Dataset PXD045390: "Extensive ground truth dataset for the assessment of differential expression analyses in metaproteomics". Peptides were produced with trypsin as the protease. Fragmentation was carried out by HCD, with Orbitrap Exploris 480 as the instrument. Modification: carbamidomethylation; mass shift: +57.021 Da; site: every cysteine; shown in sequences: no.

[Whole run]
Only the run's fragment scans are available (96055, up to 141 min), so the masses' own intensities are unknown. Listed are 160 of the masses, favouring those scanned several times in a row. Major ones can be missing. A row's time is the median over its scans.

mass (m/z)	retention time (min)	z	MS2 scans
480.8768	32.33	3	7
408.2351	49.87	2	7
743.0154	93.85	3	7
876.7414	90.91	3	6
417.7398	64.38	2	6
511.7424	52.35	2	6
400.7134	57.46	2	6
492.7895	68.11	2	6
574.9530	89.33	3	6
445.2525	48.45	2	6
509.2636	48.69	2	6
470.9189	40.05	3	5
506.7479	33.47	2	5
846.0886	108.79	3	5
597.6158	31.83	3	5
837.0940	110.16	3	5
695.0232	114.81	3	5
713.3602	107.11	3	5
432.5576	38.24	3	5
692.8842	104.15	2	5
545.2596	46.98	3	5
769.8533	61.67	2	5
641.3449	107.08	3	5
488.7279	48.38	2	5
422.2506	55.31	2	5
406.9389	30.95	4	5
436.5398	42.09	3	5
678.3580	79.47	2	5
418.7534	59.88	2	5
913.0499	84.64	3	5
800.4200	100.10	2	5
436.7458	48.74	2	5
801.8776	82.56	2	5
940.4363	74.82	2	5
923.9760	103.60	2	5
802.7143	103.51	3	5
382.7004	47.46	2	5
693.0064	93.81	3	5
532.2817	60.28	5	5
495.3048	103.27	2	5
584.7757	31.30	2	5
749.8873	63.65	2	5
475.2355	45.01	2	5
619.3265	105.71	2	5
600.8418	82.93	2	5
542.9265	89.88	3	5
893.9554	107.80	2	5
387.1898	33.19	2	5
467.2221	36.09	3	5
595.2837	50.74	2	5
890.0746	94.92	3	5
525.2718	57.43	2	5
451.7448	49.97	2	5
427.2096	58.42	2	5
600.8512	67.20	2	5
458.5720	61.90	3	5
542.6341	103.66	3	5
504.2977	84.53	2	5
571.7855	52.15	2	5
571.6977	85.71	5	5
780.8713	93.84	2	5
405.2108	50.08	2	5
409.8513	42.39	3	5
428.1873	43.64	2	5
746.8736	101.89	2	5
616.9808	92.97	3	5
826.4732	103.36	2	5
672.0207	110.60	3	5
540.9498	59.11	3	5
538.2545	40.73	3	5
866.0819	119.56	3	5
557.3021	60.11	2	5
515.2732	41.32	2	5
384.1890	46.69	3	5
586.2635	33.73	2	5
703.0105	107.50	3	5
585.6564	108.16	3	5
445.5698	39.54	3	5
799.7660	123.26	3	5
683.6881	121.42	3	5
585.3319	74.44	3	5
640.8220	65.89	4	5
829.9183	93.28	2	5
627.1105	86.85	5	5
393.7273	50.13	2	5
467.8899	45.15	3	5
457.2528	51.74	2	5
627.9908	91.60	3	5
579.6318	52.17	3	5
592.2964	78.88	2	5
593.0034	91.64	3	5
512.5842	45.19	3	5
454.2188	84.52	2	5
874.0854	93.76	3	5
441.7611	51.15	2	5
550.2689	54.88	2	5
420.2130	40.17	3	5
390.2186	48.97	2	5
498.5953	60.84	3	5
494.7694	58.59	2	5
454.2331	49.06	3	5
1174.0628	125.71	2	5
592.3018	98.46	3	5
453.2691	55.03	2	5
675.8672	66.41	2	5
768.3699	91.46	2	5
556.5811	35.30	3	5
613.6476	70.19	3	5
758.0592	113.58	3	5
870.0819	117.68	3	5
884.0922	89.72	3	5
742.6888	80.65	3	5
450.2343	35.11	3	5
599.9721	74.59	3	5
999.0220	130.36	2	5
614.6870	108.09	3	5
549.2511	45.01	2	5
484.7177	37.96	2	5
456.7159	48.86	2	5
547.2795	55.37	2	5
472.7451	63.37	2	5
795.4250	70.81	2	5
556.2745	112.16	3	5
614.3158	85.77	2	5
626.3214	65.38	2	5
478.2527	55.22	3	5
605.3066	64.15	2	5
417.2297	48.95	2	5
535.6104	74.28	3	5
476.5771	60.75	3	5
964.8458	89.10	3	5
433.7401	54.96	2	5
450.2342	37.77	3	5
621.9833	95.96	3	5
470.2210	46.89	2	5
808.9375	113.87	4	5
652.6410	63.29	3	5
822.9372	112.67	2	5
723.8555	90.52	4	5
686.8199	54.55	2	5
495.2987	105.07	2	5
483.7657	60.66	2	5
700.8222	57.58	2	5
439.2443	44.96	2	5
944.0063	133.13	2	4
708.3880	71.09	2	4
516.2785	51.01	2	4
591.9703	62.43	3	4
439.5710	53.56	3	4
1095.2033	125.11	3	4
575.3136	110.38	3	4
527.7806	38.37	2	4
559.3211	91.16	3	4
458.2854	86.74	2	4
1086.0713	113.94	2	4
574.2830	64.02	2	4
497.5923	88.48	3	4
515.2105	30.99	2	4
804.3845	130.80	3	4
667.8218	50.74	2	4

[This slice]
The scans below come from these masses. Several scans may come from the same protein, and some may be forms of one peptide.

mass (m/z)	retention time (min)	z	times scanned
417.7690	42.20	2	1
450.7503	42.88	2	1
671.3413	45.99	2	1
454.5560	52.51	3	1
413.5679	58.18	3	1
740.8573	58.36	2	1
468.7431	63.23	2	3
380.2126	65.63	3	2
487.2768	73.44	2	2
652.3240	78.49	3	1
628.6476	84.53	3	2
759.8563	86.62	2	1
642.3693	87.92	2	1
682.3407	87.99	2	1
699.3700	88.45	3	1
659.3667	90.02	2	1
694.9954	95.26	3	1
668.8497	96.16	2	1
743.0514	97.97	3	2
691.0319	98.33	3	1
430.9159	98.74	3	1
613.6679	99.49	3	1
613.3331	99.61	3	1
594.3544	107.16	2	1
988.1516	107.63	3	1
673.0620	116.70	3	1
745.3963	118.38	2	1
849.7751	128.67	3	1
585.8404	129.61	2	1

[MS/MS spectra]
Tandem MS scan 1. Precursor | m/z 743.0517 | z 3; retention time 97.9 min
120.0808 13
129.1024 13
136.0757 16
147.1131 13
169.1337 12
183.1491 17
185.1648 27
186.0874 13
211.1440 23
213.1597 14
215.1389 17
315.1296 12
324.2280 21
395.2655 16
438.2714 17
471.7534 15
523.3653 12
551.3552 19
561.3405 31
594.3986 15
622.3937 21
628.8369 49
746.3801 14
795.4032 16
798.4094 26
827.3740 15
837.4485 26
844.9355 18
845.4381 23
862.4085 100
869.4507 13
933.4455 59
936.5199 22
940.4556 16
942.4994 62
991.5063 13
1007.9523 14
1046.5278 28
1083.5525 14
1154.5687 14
Annotation: y1-H2O (129.1024) | imm. Y (136.0757) | y1 (147.1131) | a2 (169.1337) | y16 2+ (795.4032) | y17 2+ (844.9355) | y17 2+ M+1 (845.4381) | b10 (936.5199) | y10 (991.5063) | y11 (1154.5687)
Proposed sequence: VPDNIVGAIGHYANAADTSITK (prob. 90%)
Protein: Acetylpolyamine aminohydrolase (RL0259, Q1MMQ3, Rhizobium johnstonii)
Probable second peptide in the scan: GGLPLLAPM[+15.9949]SEVAGR [z=2] - b5 (438.2714) | b6 (551.3552) | b7 (622.3937) | y8 (862.4085) | y9 (933.4455) | y10 (1046.5278)

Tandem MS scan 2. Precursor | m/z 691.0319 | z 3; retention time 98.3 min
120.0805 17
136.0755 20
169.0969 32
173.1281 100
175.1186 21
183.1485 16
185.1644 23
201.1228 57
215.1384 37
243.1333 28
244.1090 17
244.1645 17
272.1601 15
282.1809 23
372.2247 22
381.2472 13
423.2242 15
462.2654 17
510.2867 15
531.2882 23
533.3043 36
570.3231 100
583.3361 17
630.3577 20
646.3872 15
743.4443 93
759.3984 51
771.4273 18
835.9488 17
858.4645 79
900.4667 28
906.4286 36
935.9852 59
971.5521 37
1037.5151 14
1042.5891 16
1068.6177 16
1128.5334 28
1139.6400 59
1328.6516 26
Annotation: imm. Y (136.0755) | a2 (173.1281) | y1 (175.1186) | b2 (201.1228) | a3 (244.1645) | b3 (272.1601) | internal PLA (282.1809) | y7 2+ (372.2247) | internal PPID (423.2242) | y4 (462.2654) | y5 (533.3043) | y11 2+ (583.3361) | y6 (646.3872) | y7 (743.4443) | y14 2+ (771.4273) | y15 2+ (835.9488) | y8 (858.4645) | y16 2+ (900.4667) | b8 (906.4286) | y17 2+ (935.9852) | y9 (971.5521) | y10 (1068.6177) | b12 (1328.6516)
Proposed sequence: SLAEEGRYPPIDPLASISR (prob. 99%)
Protein: Flagellum-specific ATP synthase (fliI, Q1MLF4, Rhizobium johnstonii)
Probable second peptide in the scan: IEPALVEVGLADR [z=2] - b2 (243.1333) | y5 (531.2882) | y6 (630.3577) | y7 (759.3984) | y10 (1042.5891) | y11 (1139.6400)

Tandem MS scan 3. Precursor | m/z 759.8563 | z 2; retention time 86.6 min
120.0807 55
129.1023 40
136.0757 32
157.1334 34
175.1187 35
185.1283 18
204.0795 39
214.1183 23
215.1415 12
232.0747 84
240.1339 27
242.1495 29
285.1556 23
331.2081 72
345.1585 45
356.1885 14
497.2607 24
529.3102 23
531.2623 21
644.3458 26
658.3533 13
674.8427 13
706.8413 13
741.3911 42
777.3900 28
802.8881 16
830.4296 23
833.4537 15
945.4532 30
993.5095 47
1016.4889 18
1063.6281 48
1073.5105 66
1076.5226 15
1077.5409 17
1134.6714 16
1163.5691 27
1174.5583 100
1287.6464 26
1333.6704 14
Annotation: internal AI-CO (157.1334) | y1 (175.1187) | internal AI (185.1283) | a2 (204.0795) | b2 (232.0747) | b3 (345.1585) | y5 (531.2623) | y6 (644.3458) | y7 (830.4296) | y8 (945.4532) | y9 (1016.4889) | y10 (1073.5105) | y11 (1174.5583) | y12 (1287.6464)
Proposed sequence: CAITGADWLNAGNR (prob. 99%)
Protein: Acetylpolyamine aminohydrolase (RL0259, Q1MMQ3, Rhizobium johnstonii)

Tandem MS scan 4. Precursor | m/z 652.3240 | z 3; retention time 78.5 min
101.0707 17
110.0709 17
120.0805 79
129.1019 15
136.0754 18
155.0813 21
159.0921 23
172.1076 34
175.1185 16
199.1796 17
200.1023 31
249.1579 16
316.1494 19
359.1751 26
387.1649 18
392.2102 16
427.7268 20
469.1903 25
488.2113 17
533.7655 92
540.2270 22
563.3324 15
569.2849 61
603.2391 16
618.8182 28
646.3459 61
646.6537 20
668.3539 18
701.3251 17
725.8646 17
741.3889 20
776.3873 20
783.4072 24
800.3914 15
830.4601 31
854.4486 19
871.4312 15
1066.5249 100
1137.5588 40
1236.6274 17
Annotation: a1 (101.0707) | imm. H (110.0709) | imm. F (120.0805) | a2 (172.1076) | y1 (175.1185) | b2 (200.1023) | internal TDV (316.1494) | b4-NH3 (387.1649) | y7 2+ (392.2102) | y8 2+ (427.7268) | b5-NH3 (488.2113) | y10 2+ (533.7655) | y11 2+ (569.2849) | b6-NH3 (603.2391) | y12 2+ (618.8182) | y6 (646.3459) | precursor-NH3 3+ (646.6537) | y13 2+ (668.3539) | b7-H2O (701.3251) | y14 2+ (725.8646) | y15 2+ (776.3873) | y7 (783.4072) | b8-H2O (800.3914) | y8 (854.4486) | b9-H2O (871.4312) | y10 (1066.5249) | y11 (1137.5588) | y12 (1236.6274)
Proposed sequence: QAGFTDVVAPDAHGLETAR (prob. 99%)
Protein: Acetylpolyamine aminohydrolase (RL0259, Q1MMQ3, Rhizobium johnstonii)

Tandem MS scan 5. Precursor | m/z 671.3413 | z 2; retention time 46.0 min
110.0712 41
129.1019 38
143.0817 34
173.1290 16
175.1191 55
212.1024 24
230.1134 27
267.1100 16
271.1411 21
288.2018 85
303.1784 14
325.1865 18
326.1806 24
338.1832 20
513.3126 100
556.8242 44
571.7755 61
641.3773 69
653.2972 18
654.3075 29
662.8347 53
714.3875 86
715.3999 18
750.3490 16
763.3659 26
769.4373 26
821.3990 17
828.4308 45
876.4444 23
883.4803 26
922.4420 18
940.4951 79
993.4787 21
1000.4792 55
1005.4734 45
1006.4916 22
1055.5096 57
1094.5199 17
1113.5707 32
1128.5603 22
Annotation: b2 (143.0817) | y1 (175.1191) | b4 (271.1411) | y2 (303.1784) | y4 (513.3126) | y6 (641.3773) | precursor-NH3 2+ (662.8347) | y7 (769.4373) | y8 (883.4803) | y9 (940.4951) | y11 (1128.5603)
Proposed sequence: AAAGMGNQGAPIQR (prob. 99%)
Protein: Flagellum-specific ATP synthase (fliI, Q1MLF4, Rhizobium johnstonii)

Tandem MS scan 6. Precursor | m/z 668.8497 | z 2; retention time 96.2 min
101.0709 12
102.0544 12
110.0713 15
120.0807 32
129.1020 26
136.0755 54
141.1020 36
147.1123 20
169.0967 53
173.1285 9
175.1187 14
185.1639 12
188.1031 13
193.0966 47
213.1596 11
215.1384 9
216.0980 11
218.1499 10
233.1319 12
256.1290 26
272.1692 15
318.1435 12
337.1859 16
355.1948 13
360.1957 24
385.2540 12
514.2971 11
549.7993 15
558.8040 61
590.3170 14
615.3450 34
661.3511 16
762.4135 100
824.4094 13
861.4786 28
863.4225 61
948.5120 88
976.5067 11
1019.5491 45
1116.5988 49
Annotation: imm. E (102.0544) | imm. F (120.0807) | imm. Y (136.0755) | internal PA-CO (141.1020) | internal PA (169.0967) | y1 (175.1187) | a2 (193.0966) | internal PAS (256.1290) | y2 (272.1692) | b3 (318.1435) | internal PASV (355.1948) | y3 (385.2540) | y4 (514.2971) | y10-H2O 2+ (549.7993) | y10 2+ (558.8040) | y5 (615.3450) | y6 (762.4135) | y7 (861.4786) | y8 (948.5120) | y9 (1019.5491) | y10 (1116.5988)
Proposed sequence: GYPASVFTELPR (prob. 99%)
Protein: Flagellum-specific ATP synthase (fliI, Q1MLF4, Rhizobium johnstonii)

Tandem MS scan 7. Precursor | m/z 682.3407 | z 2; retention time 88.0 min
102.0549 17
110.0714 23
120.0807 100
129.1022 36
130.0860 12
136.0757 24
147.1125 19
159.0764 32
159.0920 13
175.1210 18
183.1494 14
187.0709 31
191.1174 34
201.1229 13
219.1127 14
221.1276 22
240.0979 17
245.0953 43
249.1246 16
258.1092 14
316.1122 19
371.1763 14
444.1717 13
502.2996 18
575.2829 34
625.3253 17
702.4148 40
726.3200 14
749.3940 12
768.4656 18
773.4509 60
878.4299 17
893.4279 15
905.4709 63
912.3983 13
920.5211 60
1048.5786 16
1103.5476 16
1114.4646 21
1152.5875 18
Annotation: imm. E (102.0549) | imm. F (120.0807) | y1-H2O (129.1022) | y1-NH3 (130.0860) | y1 (147.1125) | a2 (159.0764) | b2 (187.0709) | internal FA-CO (191.1174) | internal SL (201.1229) | internal FA (219.1127) | internal EQ-H2O (240.0979) | internal EQ (258.1092) | b3 (316.1122) | b4 (444.1717) | y6 (502.2996) | y8 (702.4148) | y9 (773.4509) | y10 (920.5211) | y11 (1048.5786)
Proposed sequence: DAEQFASLAAGGVK (prob. 90%)
Protein: Probable MCP type chemoreceptor (mcpD, Q1MFV1, Rhizobium johnstonii)

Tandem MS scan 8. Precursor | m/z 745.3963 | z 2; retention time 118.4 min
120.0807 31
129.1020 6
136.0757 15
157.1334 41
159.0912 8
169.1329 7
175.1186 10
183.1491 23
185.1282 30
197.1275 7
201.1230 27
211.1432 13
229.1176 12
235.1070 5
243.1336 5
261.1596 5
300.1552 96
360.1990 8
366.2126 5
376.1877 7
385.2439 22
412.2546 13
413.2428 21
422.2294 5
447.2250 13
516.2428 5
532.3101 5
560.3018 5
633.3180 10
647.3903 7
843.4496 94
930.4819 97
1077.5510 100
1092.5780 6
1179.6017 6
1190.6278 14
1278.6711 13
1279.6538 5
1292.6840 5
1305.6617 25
Annotation: imm. F (120.0807) | a2 (157.1334) | y1 (175.1186) | internal PL-CO (183.1491) | b2 (185.1282) | internal ID-CO (201.1230) | internal PL (211.1432) | internal ID (229.1176) | internal FS (235.1070) | internal IF (261.1596) | b3 (300.1552) | y3 (360.1990) | internal DIF (376.1877) | a4 (385.2439) | b4 (413.2428) | y7 2+ (422.2294) | a5 (532.3101) | b5 (560.3018) | y5 (633.3180) | y7 (843.4496) | y8 (930.4819) | y9 (1077.5510) | y10 (1190.6278) | y11 (1305.6617)
Proposed sequence: AIDIFSPLCLGQR (prob. 99%)
Protein: Flagellum-specific ATP synthase (fliI, Q1MLF4, Rhizobium johnstonii)

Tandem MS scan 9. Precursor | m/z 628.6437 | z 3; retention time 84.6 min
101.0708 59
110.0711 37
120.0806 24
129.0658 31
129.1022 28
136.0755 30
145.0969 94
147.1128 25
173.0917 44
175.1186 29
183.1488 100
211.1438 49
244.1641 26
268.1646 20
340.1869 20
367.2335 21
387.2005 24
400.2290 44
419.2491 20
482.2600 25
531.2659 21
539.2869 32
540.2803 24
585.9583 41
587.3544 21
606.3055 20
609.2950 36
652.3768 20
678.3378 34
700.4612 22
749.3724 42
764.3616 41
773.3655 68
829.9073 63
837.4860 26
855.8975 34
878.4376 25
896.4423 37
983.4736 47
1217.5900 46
Annotation: a2 (101.0708) | imm. H (110.0711) | imm. F (120.0806) | b2 (129.0658) | y1 (175.1186) | internal PL-CO (183.1488) | internal PL (211.1438) | internal PLE (340.1869) | y3 (400.2290) | y4 (531.2659) | y15 3+ (585.9583) | y10 2+ (609.2950) | y5 (678.3378) | y6 (749.3724) | y13-H2O 2+ (764.3616) | y13 2+ (773.3655) | y14 2+ (829.9073) | y15 2+ (878.4376) | y7 (896.4423) | y8 (983.4736) | y10 (1217.5900)
Proposed sequence: GAPLEQAPHSFAFMPQR (prob. 99%)
Protein: ATP-binding component of ABC transporter (RL4401, Q1MAZ7, Rhizobium johnstonii)

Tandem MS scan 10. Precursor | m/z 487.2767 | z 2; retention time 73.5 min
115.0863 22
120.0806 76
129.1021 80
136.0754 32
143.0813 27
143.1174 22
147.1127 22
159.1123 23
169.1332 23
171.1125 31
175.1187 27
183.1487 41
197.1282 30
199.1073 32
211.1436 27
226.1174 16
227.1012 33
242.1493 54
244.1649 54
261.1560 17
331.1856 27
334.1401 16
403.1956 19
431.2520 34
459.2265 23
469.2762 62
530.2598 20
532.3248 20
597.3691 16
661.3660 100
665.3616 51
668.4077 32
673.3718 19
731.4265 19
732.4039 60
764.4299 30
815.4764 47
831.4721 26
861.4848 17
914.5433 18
Annotation: a2 (115.0863) | imm. F (120.0806) | b2 (143.0813) | y1 (175.1187) | b3 (242.1493) | y5 2+ (331.1856) | y5 (661.3660) | y6 (732.4039) | y7 (831.4721)
Proposed sequence: AAVAPLFER (prob. 98%)
Protein: ATP-binding component of ABC transporter (RL4401, Q1MAZ7, Rhizobium johnstonii)

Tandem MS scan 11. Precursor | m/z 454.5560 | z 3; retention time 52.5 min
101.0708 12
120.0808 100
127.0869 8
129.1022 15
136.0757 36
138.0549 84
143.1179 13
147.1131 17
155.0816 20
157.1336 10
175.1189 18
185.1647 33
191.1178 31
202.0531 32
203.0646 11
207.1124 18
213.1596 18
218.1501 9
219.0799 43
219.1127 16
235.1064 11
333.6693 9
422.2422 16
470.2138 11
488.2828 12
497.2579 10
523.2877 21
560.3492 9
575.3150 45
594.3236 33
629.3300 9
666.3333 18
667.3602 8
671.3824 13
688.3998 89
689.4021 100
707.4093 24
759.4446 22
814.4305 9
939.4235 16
Annotation: imm. F (120.0808) | imm. Y (136.0757) | y1 (175.1189) | a2 (207.1124) | b2 (235.1064) | y5 (497.2579) | y7 (667.3602) | y8 (814.4305)
Proposed sequence: YASPEFAVAHGGR (prob. 90%)
Protein: Flagellum-specific ATP synthase (fliI, Q1MLF4, Rhizobium johnstonii)

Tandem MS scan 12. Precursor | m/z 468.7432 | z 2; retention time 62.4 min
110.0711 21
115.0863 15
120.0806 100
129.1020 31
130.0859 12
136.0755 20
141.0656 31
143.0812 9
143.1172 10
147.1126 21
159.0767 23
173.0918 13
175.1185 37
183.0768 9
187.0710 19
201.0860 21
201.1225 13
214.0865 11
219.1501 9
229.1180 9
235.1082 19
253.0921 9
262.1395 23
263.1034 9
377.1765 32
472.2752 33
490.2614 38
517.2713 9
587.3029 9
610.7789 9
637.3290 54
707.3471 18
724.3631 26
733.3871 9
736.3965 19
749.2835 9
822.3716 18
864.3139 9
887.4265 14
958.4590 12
Annotation: imm. F (120.0806) | a2 (173.0918) | y1 (175.1185) | b2-H2O (183.0768) | b2 (201.0860) | y3 (377.1765) | y4 (490.2614) | y5 (637.3290) | y6 (736.3965)
Proposed sequence: EAVFLSDR (prob. 99%)
Protein: ATP-binding component of ABC transporter (RL4401, Q1MAZ7, Rhizobium johnstonii)
Probable second peptide in the scan: ADDFAYHDPIDK [z=3] - y1 (147.1126) | b2 (187.0710) | y2 (262.1395) | y4 (472.2752) | y5 (587.3029) | y6 (724.3631) | y7 (887.4265) | y8 (958.4590)

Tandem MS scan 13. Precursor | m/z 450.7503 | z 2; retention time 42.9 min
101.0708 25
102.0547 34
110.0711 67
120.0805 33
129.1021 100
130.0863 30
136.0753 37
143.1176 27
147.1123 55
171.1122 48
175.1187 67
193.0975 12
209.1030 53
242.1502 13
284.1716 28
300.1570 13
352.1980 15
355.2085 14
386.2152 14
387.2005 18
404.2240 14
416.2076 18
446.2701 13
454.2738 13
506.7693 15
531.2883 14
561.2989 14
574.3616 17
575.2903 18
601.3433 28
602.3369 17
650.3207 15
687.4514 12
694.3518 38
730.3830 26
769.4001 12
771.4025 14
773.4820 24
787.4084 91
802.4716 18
Annotation: imm. E (102.0547) | imm. H (110.0711) | imm. F (120.0805) | y1-H2O (129.1021) | y1-NH3 (130.0863) | a2 (143.1176) | y1 (147.1123) | b2 (171.1122) | internal AH (209.1030) | y2 (284.1716) | b3 (300.1570) | y3 (355.2085) | y4 (454.2738) | y5 (601.3433) | y6 (730.3830) | y7-H2O (769.4001) | y7 (787.4084)
Proposed sequence: LGEFVAHK (prob. 99%)
Protein: Flagellum-specific ATP synthase (fliI, Q1MLF4, Rhizobium johnstonii)

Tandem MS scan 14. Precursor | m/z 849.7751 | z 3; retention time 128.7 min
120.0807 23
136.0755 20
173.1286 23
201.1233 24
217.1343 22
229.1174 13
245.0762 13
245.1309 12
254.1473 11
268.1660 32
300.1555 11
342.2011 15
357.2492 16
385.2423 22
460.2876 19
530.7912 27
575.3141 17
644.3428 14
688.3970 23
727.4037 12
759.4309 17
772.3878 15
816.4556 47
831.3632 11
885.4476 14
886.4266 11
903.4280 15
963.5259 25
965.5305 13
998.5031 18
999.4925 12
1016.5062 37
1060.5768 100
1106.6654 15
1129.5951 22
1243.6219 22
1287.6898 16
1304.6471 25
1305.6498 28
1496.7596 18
Annotation: imm. F (120.0807) | a2 (173.1286) | b2 (201.1233) | internal LD (229.1174) | internal DE (245.0762) | internal ML (245.1309) | internal ALD (300.1555) | internal LLD (342.2011) | y4 (460.2876) | y10 2+ (530.7912) | y5 (575.3141) | y6 (688.3970) | y7 (759.4309) | b7 (772.3878) | y8 (816.4556) | b8 (903.4280) | y9 (963.5259) | b9-H2O (998.5031) | b9 (1016.5062) | y10 (1060.5768) | b10 (1129.5951) | y12 (1304.6471) | y12 M+1 (1305.6498)
Proposed sequence: TVVQTQDMLLLDEPFGALDALTR selected as M+1 (prob. 99%)
Protein: ATP-binding component of ABC transporter (RL4401, Q1MAZ7, Rhizobium johnstonii)

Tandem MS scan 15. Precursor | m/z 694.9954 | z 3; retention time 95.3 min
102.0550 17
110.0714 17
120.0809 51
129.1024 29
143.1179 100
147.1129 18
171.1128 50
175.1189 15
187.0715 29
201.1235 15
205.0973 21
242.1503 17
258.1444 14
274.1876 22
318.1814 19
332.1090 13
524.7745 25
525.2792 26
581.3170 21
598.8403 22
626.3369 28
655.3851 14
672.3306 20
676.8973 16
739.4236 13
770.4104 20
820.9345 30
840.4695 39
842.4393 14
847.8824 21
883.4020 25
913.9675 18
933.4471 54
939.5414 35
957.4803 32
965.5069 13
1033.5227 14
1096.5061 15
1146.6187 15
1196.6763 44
Annotation: imm. E (102.0550) | imm. H (110.0714) | imm. F (120.0809) | y1 (175.1189) | b2 (205.0973) | internal GLA (242.1503) | internal LSG (258.1444) | b3 (318.1814) | y15 2+ (847.8824) | y16 2+ (883.4020) | y9 (933.4471) | y10 (1096.5061)
Proposed sequence: FGLAGFEQHYPSELSGGMR (prob. 90%)
Protein: ATP-binding component of ABC transporter (RL4401, Q1MAZ7, Rhizobium johnstonii)

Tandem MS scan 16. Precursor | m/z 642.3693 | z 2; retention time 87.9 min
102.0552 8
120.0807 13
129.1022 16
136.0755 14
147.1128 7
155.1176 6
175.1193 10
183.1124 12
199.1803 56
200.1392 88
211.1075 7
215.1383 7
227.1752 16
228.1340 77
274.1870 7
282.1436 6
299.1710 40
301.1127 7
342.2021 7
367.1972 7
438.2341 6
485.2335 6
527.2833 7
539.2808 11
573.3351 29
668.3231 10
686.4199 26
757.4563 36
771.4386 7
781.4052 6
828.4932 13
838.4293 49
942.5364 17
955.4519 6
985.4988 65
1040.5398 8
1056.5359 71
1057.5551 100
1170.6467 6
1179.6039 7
Annotation: imm. E (102.0552) | y1 (175.1193) | a2 (199.1803) | b2 (227.1752) | y2 (274.1870) | internal DNA (301.1127) | b3 (342.2021) | b4-H2O (438.2341) | b5 (527.2833) | y5 (573.3351) | y6 (686.4199) | y7 (757.4563) | y8 (828.4932) | y9 (942.5364) | y10-NH3 (1040.5398) | y10 (1057.5551) | y11 (1170.6467)
Proposed sequence: IIDNAALGLEVR (prob. 99%)
Protein: ATP-binding component of ABC transporter (RL4401, Q1MAZ7, Rhizobium johnstonii)
Probable second peptide in the scan: NLAFGLETAGYK [z=2] - y1 (147.1128) | b2 (228.1340) | b3 (299.1710) | y3 (367.1972) | y5 (539.2808) | y6 (668.3231) | y7 (781.4052) | y8 (838.4293) | y9 (985.4988) | y10 (1056.5359)

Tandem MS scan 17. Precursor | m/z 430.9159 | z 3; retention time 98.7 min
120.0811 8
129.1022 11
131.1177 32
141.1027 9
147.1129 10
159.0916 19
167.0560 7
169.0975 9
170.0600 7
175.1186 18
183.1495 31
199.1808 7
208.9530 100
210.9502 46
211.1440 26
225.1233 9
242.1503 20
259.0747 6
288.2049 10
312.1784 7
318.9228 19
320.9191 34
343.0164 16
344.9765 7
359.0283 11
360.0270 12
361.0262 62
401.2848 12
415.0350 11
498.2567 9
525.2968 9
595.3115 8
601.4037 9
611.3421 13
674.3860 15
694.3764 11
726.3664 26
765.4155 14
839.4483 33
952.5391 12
Annotation: imm. W (159.0916) | y1 (175.1186) | b2-NH3 (225.1233) | b2 (242.1503) | y2 (312.1784) | y3 (498.2567) | y8 2+ (525.2968) | y4 (611.3421) | y5 (726.3664) | y6 (839.4483) | y7 (952.5391)
Proposed sequence: LQPLIDLWHR (prob. 99%)
Protein: Glycosyl transferase (Sulfolipid biosynthesis) protein (sqdD, Q1MC66, Rhizobium johnstonii)

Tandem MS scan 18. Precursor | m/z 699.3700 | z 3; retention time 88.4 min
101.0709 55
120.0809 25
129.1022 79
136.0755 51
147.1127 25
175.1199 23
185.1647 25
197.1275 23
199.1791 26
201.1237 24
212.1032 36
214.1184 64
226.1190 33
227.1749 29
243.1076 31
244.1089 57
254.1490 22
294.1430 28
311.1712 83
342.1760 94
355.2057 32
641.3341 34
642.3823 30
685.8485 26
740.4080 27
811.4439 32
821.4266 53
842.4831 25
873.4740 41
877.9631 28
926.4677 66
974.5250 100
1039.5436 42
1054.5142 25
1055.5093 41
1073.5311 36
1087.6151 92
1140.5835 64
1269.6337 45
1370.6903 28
Annotation: -
Proposed sequence: not identified
Part of the spectrum fits: NPVLTENLTGLAR [z=2] - y1 (175.1199) | b2 (212.1032) | b3 (311.1712) | y8 (873.4740) | y9 (974.5250) | b10 (1039.5436) | y10 (1087.6151)

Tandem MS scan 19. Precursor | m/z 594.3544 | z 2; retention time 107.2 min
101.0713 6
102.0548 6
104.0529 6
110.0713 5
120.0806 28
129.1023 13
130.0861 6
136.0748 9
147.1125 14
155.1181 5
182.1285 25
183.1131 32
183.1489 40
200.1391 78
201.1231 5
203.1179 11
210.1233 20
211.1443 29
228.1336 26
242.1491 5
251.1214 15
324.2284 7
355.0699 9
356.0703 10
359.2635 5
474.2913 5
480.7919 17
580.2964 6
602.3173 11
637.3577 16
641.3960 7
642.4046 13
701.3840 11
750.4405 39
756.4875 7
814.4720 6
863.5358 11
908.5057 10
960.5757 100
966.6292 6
Annotation: a1 (101.0713) | y1-H2O (129.1023) | y1-NH3 (130.0861) | imm. Y (136.0748) | y1 (147.1125) | internal PI-CO (183.1489) | a2 (200.1391) | b2-H2O (210.1233) | internal PI (211.1443) | b2 (228.1336) | internal PII (324.2284) | y3 (359.2635) | y4 (474.2913) | y8 2+ (480.7919) | internal PIIYD (602.3173) | y5 (637.3577) | internal PIIYDV (701.3840) | y6 (750.4405) | y8 (960.5757)
Proposed sequence: QVPIIYDVLK (prob. 99%)
Protein: Flagellum-specific ATP synthase (fliI, Q1MLF4, Rhizobium johnstonii)

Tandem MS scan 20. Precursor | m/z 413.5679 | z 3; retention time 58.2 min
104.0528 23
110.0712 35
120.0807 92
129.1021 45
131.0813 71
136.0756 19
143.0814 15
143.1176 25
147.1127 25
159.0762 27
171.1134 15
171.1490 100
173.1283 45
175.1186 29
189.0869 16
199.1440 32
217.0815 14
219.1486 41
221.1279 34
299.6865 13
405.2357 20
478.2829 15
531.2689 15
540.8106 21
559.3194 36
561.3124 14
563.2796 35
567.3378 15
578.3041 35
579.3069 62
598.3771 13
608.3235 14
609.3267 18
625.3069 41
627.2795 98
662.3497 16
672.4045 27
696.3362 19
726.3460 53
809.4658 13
Annotation: imm. H (110.0712) | a2 (131.0813) | b2 (159.0762) | y1 (175.1186) | y7 2+ (405.2357) | y10 2+ (540.8106) | y5 (559.3194) | y6 (672.4045) | y7 (809.4658)
Proposed sequence: SATGIHLGEVVR (prob. 90%)
Protein: Flagellum-specific ATP synthase (fliI, Q1MLF4, Rhizobium johnstonii)

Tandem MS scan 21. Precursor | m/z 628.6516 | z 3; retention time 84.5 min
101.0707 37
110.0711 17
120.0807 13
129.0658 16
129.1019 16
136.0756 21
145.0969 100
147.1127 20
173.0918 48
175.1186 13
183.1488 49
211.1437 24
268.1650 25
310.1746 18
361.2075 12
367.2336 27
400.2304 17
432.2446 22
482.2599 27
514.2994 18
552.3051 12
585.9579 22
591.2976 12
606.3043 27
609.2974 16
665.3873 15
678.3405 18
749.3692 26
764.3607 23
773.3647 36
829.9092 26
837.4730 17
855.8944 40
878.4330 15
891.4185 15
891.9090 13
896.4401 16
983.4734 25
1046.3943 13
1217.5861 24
Same precursor as scan 9 and at about the same time. The peaks in common include scan 9's y7, y8, y10, y10 2+, y13 2+, y14 2+, y15 2+ and y15 3+.
Annotation: a2 (101.0707) | imm. H (110.0711) | imm. F (120.0807) | b2 (129.0658) | y1 (175.1186) | y3 (400.2304) | y15 3+ (585.9579) | y10 2+ (609.2974) | y5 (678.3405) | y6 (749.3692) | y13-H2O 2+ (764.3607) | y13 2+ (773.3647) | y14 2+ (829.9092) | y15 2+ (878.4330) | y7 (896.4401) | y8 (983.4734) | y10 (1217.5861)
Proposed sequence: GAPLEQAPHSFAFMPQR (prob. 90%)
Protein: ATP-binding component of ABC transporter (RL4401, Q1MAZ7, Rhizobium johnstonii)

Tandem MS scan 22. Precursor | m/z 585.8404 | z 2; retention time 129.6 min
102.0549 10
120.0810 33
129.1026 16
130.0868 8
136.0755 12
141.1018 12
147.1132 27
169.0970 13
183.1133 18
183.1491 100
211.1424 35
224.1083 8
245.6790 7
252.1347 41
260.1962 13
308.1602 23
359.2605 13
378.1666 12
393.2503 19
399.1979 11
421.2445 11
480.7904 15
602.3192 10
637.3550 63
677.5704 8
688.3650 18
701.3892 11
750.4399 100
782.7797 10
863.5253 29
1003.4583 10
Against scan 19, the neutral mass is about 17.03 Da lighter. Shared peaks include scan 19's y1, y3, y5, y6 and y8 2+.
Annotation: y1-H2O (129.1026) | y1-NH3 (130.0868) | imm. Y (136.0755) | y1 (147.1132) | a2 (183.1133) | internal PI-CO (183.1491) | internal PI (211.1424) | y2 (260.1962) | b3 (308.1602) | y3 (359.2605) | internal YDV (378.1666) | a4 (393.2503) | b4 (421.2445) | y8 2+ (480.7904) | internal PIIYD (602.3192) | y5 (637.3550) | internal PIIYDV (701.3892) | y6 (750.4399) | y7 (863.5253)
Proposed sequence: [-17.0265]-QVPIIYDVLK (prob. 99%)
Protein: Flagellum-specific ATP synthase (fliI, Q1MLF4, Rhizobium johnstonii)

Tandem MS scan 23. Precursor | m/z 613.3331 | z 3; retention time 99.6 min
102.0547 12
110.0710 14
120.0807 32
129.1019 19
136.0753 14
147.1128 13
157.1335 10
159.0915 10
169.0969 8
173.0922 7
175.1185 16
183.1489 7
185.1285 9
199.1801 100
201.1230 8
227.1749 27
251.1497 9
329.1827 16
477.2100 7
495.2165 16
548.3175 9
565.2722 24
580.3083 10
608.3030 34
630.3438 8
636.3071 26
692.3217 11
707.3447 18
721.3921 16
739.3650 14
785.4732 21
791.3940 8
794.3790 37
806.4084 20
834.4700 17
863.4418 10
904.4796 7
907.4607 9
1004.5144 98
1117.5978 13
Annotation: imm. E (102.0547) | imm. H (110.0710) | imm. F (120.0807) | y1 (175.1185) | a2 (199.1801) | internal LS (201.1230) | b2 (227.1749) | internal HL (251.1497) | internal EVEH (495.2165) | y4 (565.2722) | y5 (636.3071) | y6 (707.3447) | b6 (721.3921) | y7 (794.3790) | y14 2+ (806.4084) | b7 (834.4700) | y8 (907.4607) | y9 (1004.5144) | y10 (1117.5978)
Proposed sequence: LIEVEHLPLSAAFNER (prob. 99%)
Protein: Glycosyl transferase (Sulfolipid biosynthesis) protein (sqdD, Q1MC66, Rhizobium johnstonii)

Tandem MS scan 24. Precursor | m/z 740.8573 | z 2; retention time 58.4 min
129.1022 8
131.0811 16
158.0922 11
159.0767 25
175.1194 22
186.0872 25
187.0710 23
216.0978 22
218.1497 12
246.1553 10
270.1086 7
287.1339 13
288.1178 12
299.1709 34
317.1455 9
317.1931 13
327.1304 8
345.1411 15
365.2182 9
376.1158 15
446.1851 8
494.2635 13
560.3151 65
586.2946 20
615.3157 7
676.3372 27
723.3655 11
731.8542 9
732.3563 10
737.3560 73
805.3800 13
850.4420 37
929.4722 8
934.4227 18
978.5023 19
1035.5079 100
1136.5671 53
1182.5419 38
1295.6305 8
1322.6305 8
Annotation: a2 (158.0922) | y1 (175.1194) | b2 (186.0872) | internal EAS-H2O (270.1086) | internal EAS (288.1178) | b3 (299.1709) | b6 (676.3372) | precursor-H2O 2+ (731.8542) | precursor-NH3 2+ (732.3563) | b7 (805.3800) | y8 (934.4227) | y10 (1182.5419) | y11 (1295.6305)
Proposed sequence: NALFTEEASNTQR (prob. 99%)
Protein: Probable MCP type chemoreceptor (mcpD, Q1MFV1, Rhizobium johnstonii)

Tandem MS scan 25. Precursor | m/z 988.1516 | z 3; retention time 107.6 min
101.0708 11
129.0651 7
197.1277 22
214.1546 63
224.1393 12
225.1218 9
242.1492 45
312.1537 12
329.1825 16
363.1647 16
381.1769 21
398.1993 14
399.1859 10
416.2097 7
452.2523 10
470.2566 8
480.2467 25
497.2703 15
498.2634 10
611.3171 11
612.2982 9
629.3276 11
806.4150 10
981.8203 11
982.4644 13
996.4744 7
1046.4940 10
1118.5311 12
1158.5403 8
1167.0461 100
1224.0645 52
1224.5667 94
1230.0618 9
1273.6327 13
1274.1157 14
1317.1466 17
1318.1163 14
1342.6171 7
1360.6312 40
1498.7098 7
Annotation: -
Proposed sequence: no reliable match

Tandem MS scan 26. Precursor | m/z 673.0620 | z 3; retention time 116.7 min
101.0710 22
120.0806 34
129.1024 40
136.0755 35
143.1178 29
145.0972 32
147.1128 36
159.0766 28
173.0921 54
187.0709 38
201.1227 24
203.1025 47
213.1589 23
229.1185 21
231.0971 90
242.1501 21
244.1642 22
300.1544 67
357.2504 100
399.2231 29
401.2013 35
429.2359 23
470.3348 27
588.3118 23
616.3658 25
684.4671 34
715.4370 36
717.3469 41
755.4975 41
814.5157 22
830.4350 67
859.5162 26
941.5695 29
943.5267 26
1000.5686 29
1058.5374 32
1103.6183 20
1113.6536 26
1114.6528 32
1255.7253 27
Annotation: y1-H2O (129.1024) | y1 (147.1128) | a2 (159.0766) | b2 (187.0709) | b3 (300.1544) | y3 (357.2504) | b4 (399.2231) | y4 (470.3348) | y6 (684.4671) | y7 (755.4975) | y17 2+ (859.5162) | y9 (941.5695) | y13 (1255.7253)
Proposed sequence: ADIVILHTGGVDAATLLPLK (prob. 99%)
Protein: Glycosyl transferase (Sulfolipid biosynthesis) protein (sqdD, Q1MC66, Rhizobium johnstonii)
Probable second peptide in the scan: TELDAVVALVDAK [z=2] - b2 (231.0971) | y6 (616.3658) | y7 (715.4370) | y10 (1000.5686) | y11 (1113.6536)

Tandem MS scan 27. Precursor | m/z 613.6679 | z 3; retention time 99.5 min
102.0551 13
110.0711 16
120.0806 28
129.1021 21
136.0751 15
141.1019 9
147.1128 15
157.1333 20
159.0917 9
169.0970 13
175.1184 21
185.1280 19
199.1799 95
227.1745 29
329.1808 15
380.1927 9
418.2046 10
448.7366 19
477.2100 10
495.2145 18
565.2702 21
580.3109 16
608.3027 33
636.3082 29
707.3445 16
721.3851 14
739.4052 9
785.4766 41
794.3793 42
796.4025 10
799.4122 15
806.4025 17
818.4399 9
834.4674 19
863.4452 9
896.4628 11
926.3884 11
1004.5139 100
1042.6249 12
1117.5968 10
Annotation: imm. E (102.0551) | imm. H (110.0711) | imm. F (120.0806) | y1 (175.1184) | a2 (199.1799) | b2 (227.1745) | internal EHL (380.1927) | y3 (418.2046) | internal EVEH (495.2145) | y4 (565.2702) | y5 (636.3082) | y6 (707.3445) | b6 (721.3851) | y7 (794.3793) | y14 2+ (806.4025) | b7 (834.4674) | y9 (1004.5139) | y10 (1117.5968)
Proposed sequence: LIEVEHLPLSAAFNER selected as M+1 (prob. 99%)
Protein: Glycosyl transferase (Sulfolipid biosynthesis) protein (sqdD, Q1MC66, Rhizobium johnstonii)

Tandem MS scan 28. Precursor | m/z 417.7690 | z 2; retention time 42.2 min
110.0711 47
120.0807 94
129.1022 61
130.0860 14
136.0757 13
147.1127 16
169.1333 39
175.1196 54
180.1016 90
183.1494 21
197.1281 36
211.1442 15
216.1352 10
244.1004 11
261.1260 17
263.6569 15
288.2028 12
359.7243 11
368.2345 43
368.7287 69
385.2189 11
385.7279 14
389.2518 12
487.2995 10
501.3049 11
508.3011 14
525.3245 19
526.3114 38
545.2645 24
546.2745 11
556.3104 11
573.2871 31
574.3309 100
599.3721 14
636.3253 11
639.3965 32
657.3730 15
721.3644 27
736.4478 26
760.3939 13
Annotation: a2 (169.1333) | y1 (175.1196) | b2 (197.1281) | y6-NH3 2+ (359.7243) | y6 2+ (368.2345) | b4-H2O (389.2518) | y4-NH3 (508.3011) | y4 (525.3245)
Proposed sequence: VPLPRPR (prob. 50%); alternatively another sequence or form (prob. 50%)
Protein: ATP-binding component of ABC transporter (RL4401, Q1MAZ7, Rhizobium johnstonii), if the peptide is right

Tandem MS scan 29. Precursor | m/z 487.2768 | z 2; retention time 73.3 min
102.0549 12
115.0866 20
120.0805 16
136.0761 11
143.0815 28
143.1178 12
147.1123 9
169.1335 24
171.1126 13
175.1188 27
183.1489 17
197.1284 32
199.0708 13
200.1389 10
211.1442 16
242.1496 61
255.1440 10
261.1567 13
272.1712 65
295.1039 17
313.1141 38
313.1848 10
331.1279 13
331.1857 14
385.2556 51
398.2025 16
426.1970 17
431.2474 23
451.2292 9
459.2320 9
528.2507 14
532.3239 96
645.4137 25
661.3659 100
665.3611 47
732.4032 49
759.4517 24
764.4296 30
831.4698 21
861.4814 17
Same precursor as scan 10 and at about the same time. Shared peaks include scan 10's b2, b3, y1, y5, y5 2+, y6 and y7.
Annotation: imm. E (102.0549) | a2 (115.0866) | imm. F (120.0805) | b2 (143.0815) | y1 (175.1188) | b3 (242.1496) | b4 (313.1848) | y5 2+ (331.1857) | y3 (451.2292) | y5 (661.3659) | y6 (732.4032) | y7 (831.4698)
Proposed sequence: AAVAPLFER (prob. 99%)
Protein: ATP-binding component of ABC transporter (RL4401, Q1MAZ7, Rhizobium johnstonii)

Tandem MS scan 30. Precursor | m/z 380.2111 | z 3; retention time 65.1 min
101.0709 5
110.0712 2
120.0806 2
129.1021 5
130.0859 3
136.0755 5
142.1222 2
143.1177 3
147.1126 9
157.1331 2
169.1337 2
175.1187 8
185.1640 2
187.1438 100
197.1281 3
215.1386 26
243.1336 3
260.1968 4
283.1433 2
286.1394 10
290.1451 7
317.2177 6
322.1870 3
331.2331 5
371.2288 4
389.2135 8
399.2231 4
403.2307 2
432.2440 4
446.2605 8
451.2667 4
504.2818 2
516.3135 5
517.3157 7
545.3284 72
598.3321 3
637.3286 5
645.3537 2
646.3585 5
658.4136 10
Annotation: imm. H (110.0712) | a2 (157.1331) | y1 (175.1187) | y2 (290.1451) | b3 (322.1870) | y3 (389.2135) | b6 (637.3286)
Proposed sequence: LAHLSDLVDR (prob. 90%)
Protein: Flagellum-specific ATP synthase (fliI, Q1MLF4, Rhizobium johnstonii)

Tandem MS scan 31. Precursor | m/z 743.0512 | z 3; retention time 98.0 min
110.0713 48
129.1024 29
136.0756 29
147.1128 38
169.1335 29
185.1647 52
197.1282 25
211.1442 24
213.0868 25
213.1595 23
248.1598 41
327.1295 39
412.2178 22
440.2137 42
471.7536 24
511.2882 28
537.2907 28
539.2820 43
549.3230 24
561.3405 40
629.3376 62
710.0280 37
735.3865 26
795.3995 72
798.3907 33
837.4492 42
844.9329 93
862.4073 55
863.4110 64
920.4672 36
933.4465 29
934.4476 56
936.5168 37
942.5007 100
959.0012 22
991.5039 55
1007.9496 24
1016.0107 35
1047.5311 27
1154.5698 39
The same precursor as scan 1 and at about the same time. Recurring here: scan 1's b10, y1, y10, y11, y16 2+ and y17 2+.
Annotation: imm. H (110.0713) | y1-H2O (129.1024) | imm. Y (136.0756) | y1 (147.1128) | a2 (169.1335) | internal IV-CO (185.1647) | b2 (197.1282) | internal PD (213.0868) | internal IV (213.1595) | y2 (248.1598) | internal PDN (327.1295) | internal PDNI (440.2137) | a5 (511.2882) | b11 2+ (537.2907) | b5 (539.2820) | y5 (549.3230) | y21 3+ (710.0280) | y7 (735.3865) | y16 2+ (795.3995) | y17 2+ (844.9329) | y9 (920.4672) | b10 (936.5168) | y10 (991.5039) | y20 2+ (1016.0107) | y11 (1154.5698)
Proposed sequence: VPDNIVGAIGHYANAADTSITK (prob. 99%)
Protein: Acetylpolyamine aminohydrolase (RL0259, Q1MMQ3, Rhizobium johnstonii)

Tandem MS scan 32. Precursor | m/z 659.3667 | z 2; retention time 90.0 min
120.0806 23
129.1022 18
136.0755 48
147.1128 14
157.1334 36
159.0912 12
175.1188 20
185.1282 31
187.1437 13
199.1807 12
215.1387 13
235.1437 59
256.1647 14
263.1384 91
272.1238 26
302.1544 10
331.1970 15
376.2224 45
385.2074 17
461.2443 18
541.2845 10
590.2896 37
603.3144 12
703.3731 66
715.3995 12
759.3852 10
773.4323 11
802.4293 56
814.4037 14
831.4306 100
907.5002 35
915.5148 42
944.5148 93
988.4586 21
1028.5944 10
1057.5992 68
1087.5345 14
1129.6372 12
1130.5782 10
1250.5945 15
Annotation: y1-H2O (129.1022) | y1 (147.1128) | b3-H2O (272.1238) | y3 (331.1970) | b4-H2O (385.2074) | y7 (715.3995) | y8 (802.4293) | y9 (915.5148) | y10 (1028.5944) | y11 (1129.6372)
Proposed sequence: STTLLSVDGLSPK (prob. 99%)
Protein: Flagellum-specific ATP synthase (fliI, Q1MLF4, Rhizobium johnstonii)

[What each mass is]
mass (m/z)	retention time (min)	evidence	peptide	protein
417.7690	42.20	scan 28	VPLPRPR (uncertain)	ATP-binding component of ABC transporter (Q1MAZ7), if the peptide is right
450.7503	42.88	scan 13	LGEFVAHK	fliI
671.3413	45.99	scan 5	AAAGMGNQGAPIQR	fliI
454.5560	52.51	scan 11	YASPEFAVAHGGR	fliI
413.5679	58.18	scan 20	SATGIHLGEVVR	fliI
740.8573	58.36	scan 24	NALFTEEASNTQR	mcpD
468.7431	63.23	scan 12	EAVFLSDR	ATP-binding component of ABC transporter (Q1MAZ7)
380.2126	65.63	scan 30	LAHLSDLVDR	fliI
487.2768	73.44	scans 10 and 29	AAVAPLFER	ATP-binding component of ABC transporter (Q1MAZ7)
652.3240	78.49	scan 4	QAGFTDVVAPDAHGLETAR	Acetylpolyamine aminohydrolase (Q1MMQ3)
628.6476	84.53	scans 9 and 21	GAPLEQAPHSFAFMPQR	ATP-binding component of ABC transporter (Q1MAZ7)
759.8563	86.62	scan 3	CAITGADWLNAGNR	Acetylpolyamine aminohydrolase (Q1MMQ3)
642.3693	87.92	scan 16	IIDNAALGLEVR	ATP-binding component of ABC transporter (Q1MAZ7)
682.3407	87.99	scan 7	DAEQFASLAAGGVK	mcpD
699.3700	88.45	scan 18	unlabelled	-
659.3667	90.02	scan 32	STTLLSVDGLSPK	fliI
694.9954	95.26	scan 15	FGLAGFEQHYPSELSGGMR	ATP-binding component of ABC transporter (Q1MAZ7)
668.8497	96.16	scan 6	GYPASVFTELPR	fliI
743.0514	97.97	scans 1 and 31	VPDNIVGAIGHYANAADTSITK	Acetylpolyamine aminohydrolase (Q1MMQ3)
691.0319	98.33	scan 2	SLAEEGRYPPIDPLASISR	fliI
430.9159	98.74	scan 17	LQPLIDLWHR	sqdD
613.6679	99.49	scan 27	LIEVEHLPLSAAFNER selected as M+1	sqdD
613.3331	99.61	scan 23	LIEVEHLPLSAAFNER	sqdD
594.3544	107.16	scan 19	QVPIIYDVLK	fliI
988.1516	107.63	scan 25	unlabelled	-
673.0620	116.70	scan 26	ADIVILHTGGVDAATLLPLK	sqdD
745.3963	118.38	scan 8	AIDIFSPLCLGQR	fliI
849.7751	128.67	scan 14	TVVQTQDMLLLDEPFGALDALTR selected as M+1	ATP-binding component of ABC transporter (Q1MAZ7)
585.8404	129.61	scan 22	[-17.0265]-QVPIIYDVLK	fliI

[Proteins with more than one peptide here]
- Scans 1, 3, 4 and 31: 3 peptides of Acetylpolyamine aminohydrolase (RL0259, Q1MMQ3, Rhizobium johnstonii). These scans cover residues 42-60, 101-122 and 134-147 of its 341 residues.
- Scans 2, 5, 6, 8, 11, 13, 19, 20, 22, 30 and 32: 10 peptides of Flagellum-specific ATP synthase (fliI, Q1MLF4, Rhizobium johnstonii). These scans cover residues 2-37, 57-76, 163-175, 293-304, 353-371, 421-430 and 451-464 of its 466 residues.
- Scans 7 and 24: 2 peptides of Probable MCP type chemoreceptor (mcpD, Q1MFV1, Rhizobium johnstonii). These scans cover residues 48-61 and 267-279 of its 620 residues.
- Scans 9, 10, 12, 14, 15, 16, 21 and 29: 6 peptides of ATP-binding component of ABC transporter (RL4401, Q1MAZ7, Rhizobium johnstonii). These scans cover residues 66-82, 91-102, 111-138, 146-168 and 195-202 of its 270 residues. Scan 28 may belong here too.
- Scans 17, 23, 26 and 27: 3 peptides of Glycosyl transferase (Sulfolipid biosynthesis) protein (sqdD, Q1MC66, Rhizobium johnstonii). These scans cover residues 36-55, 61-76 and 245-254 of its 274 residues.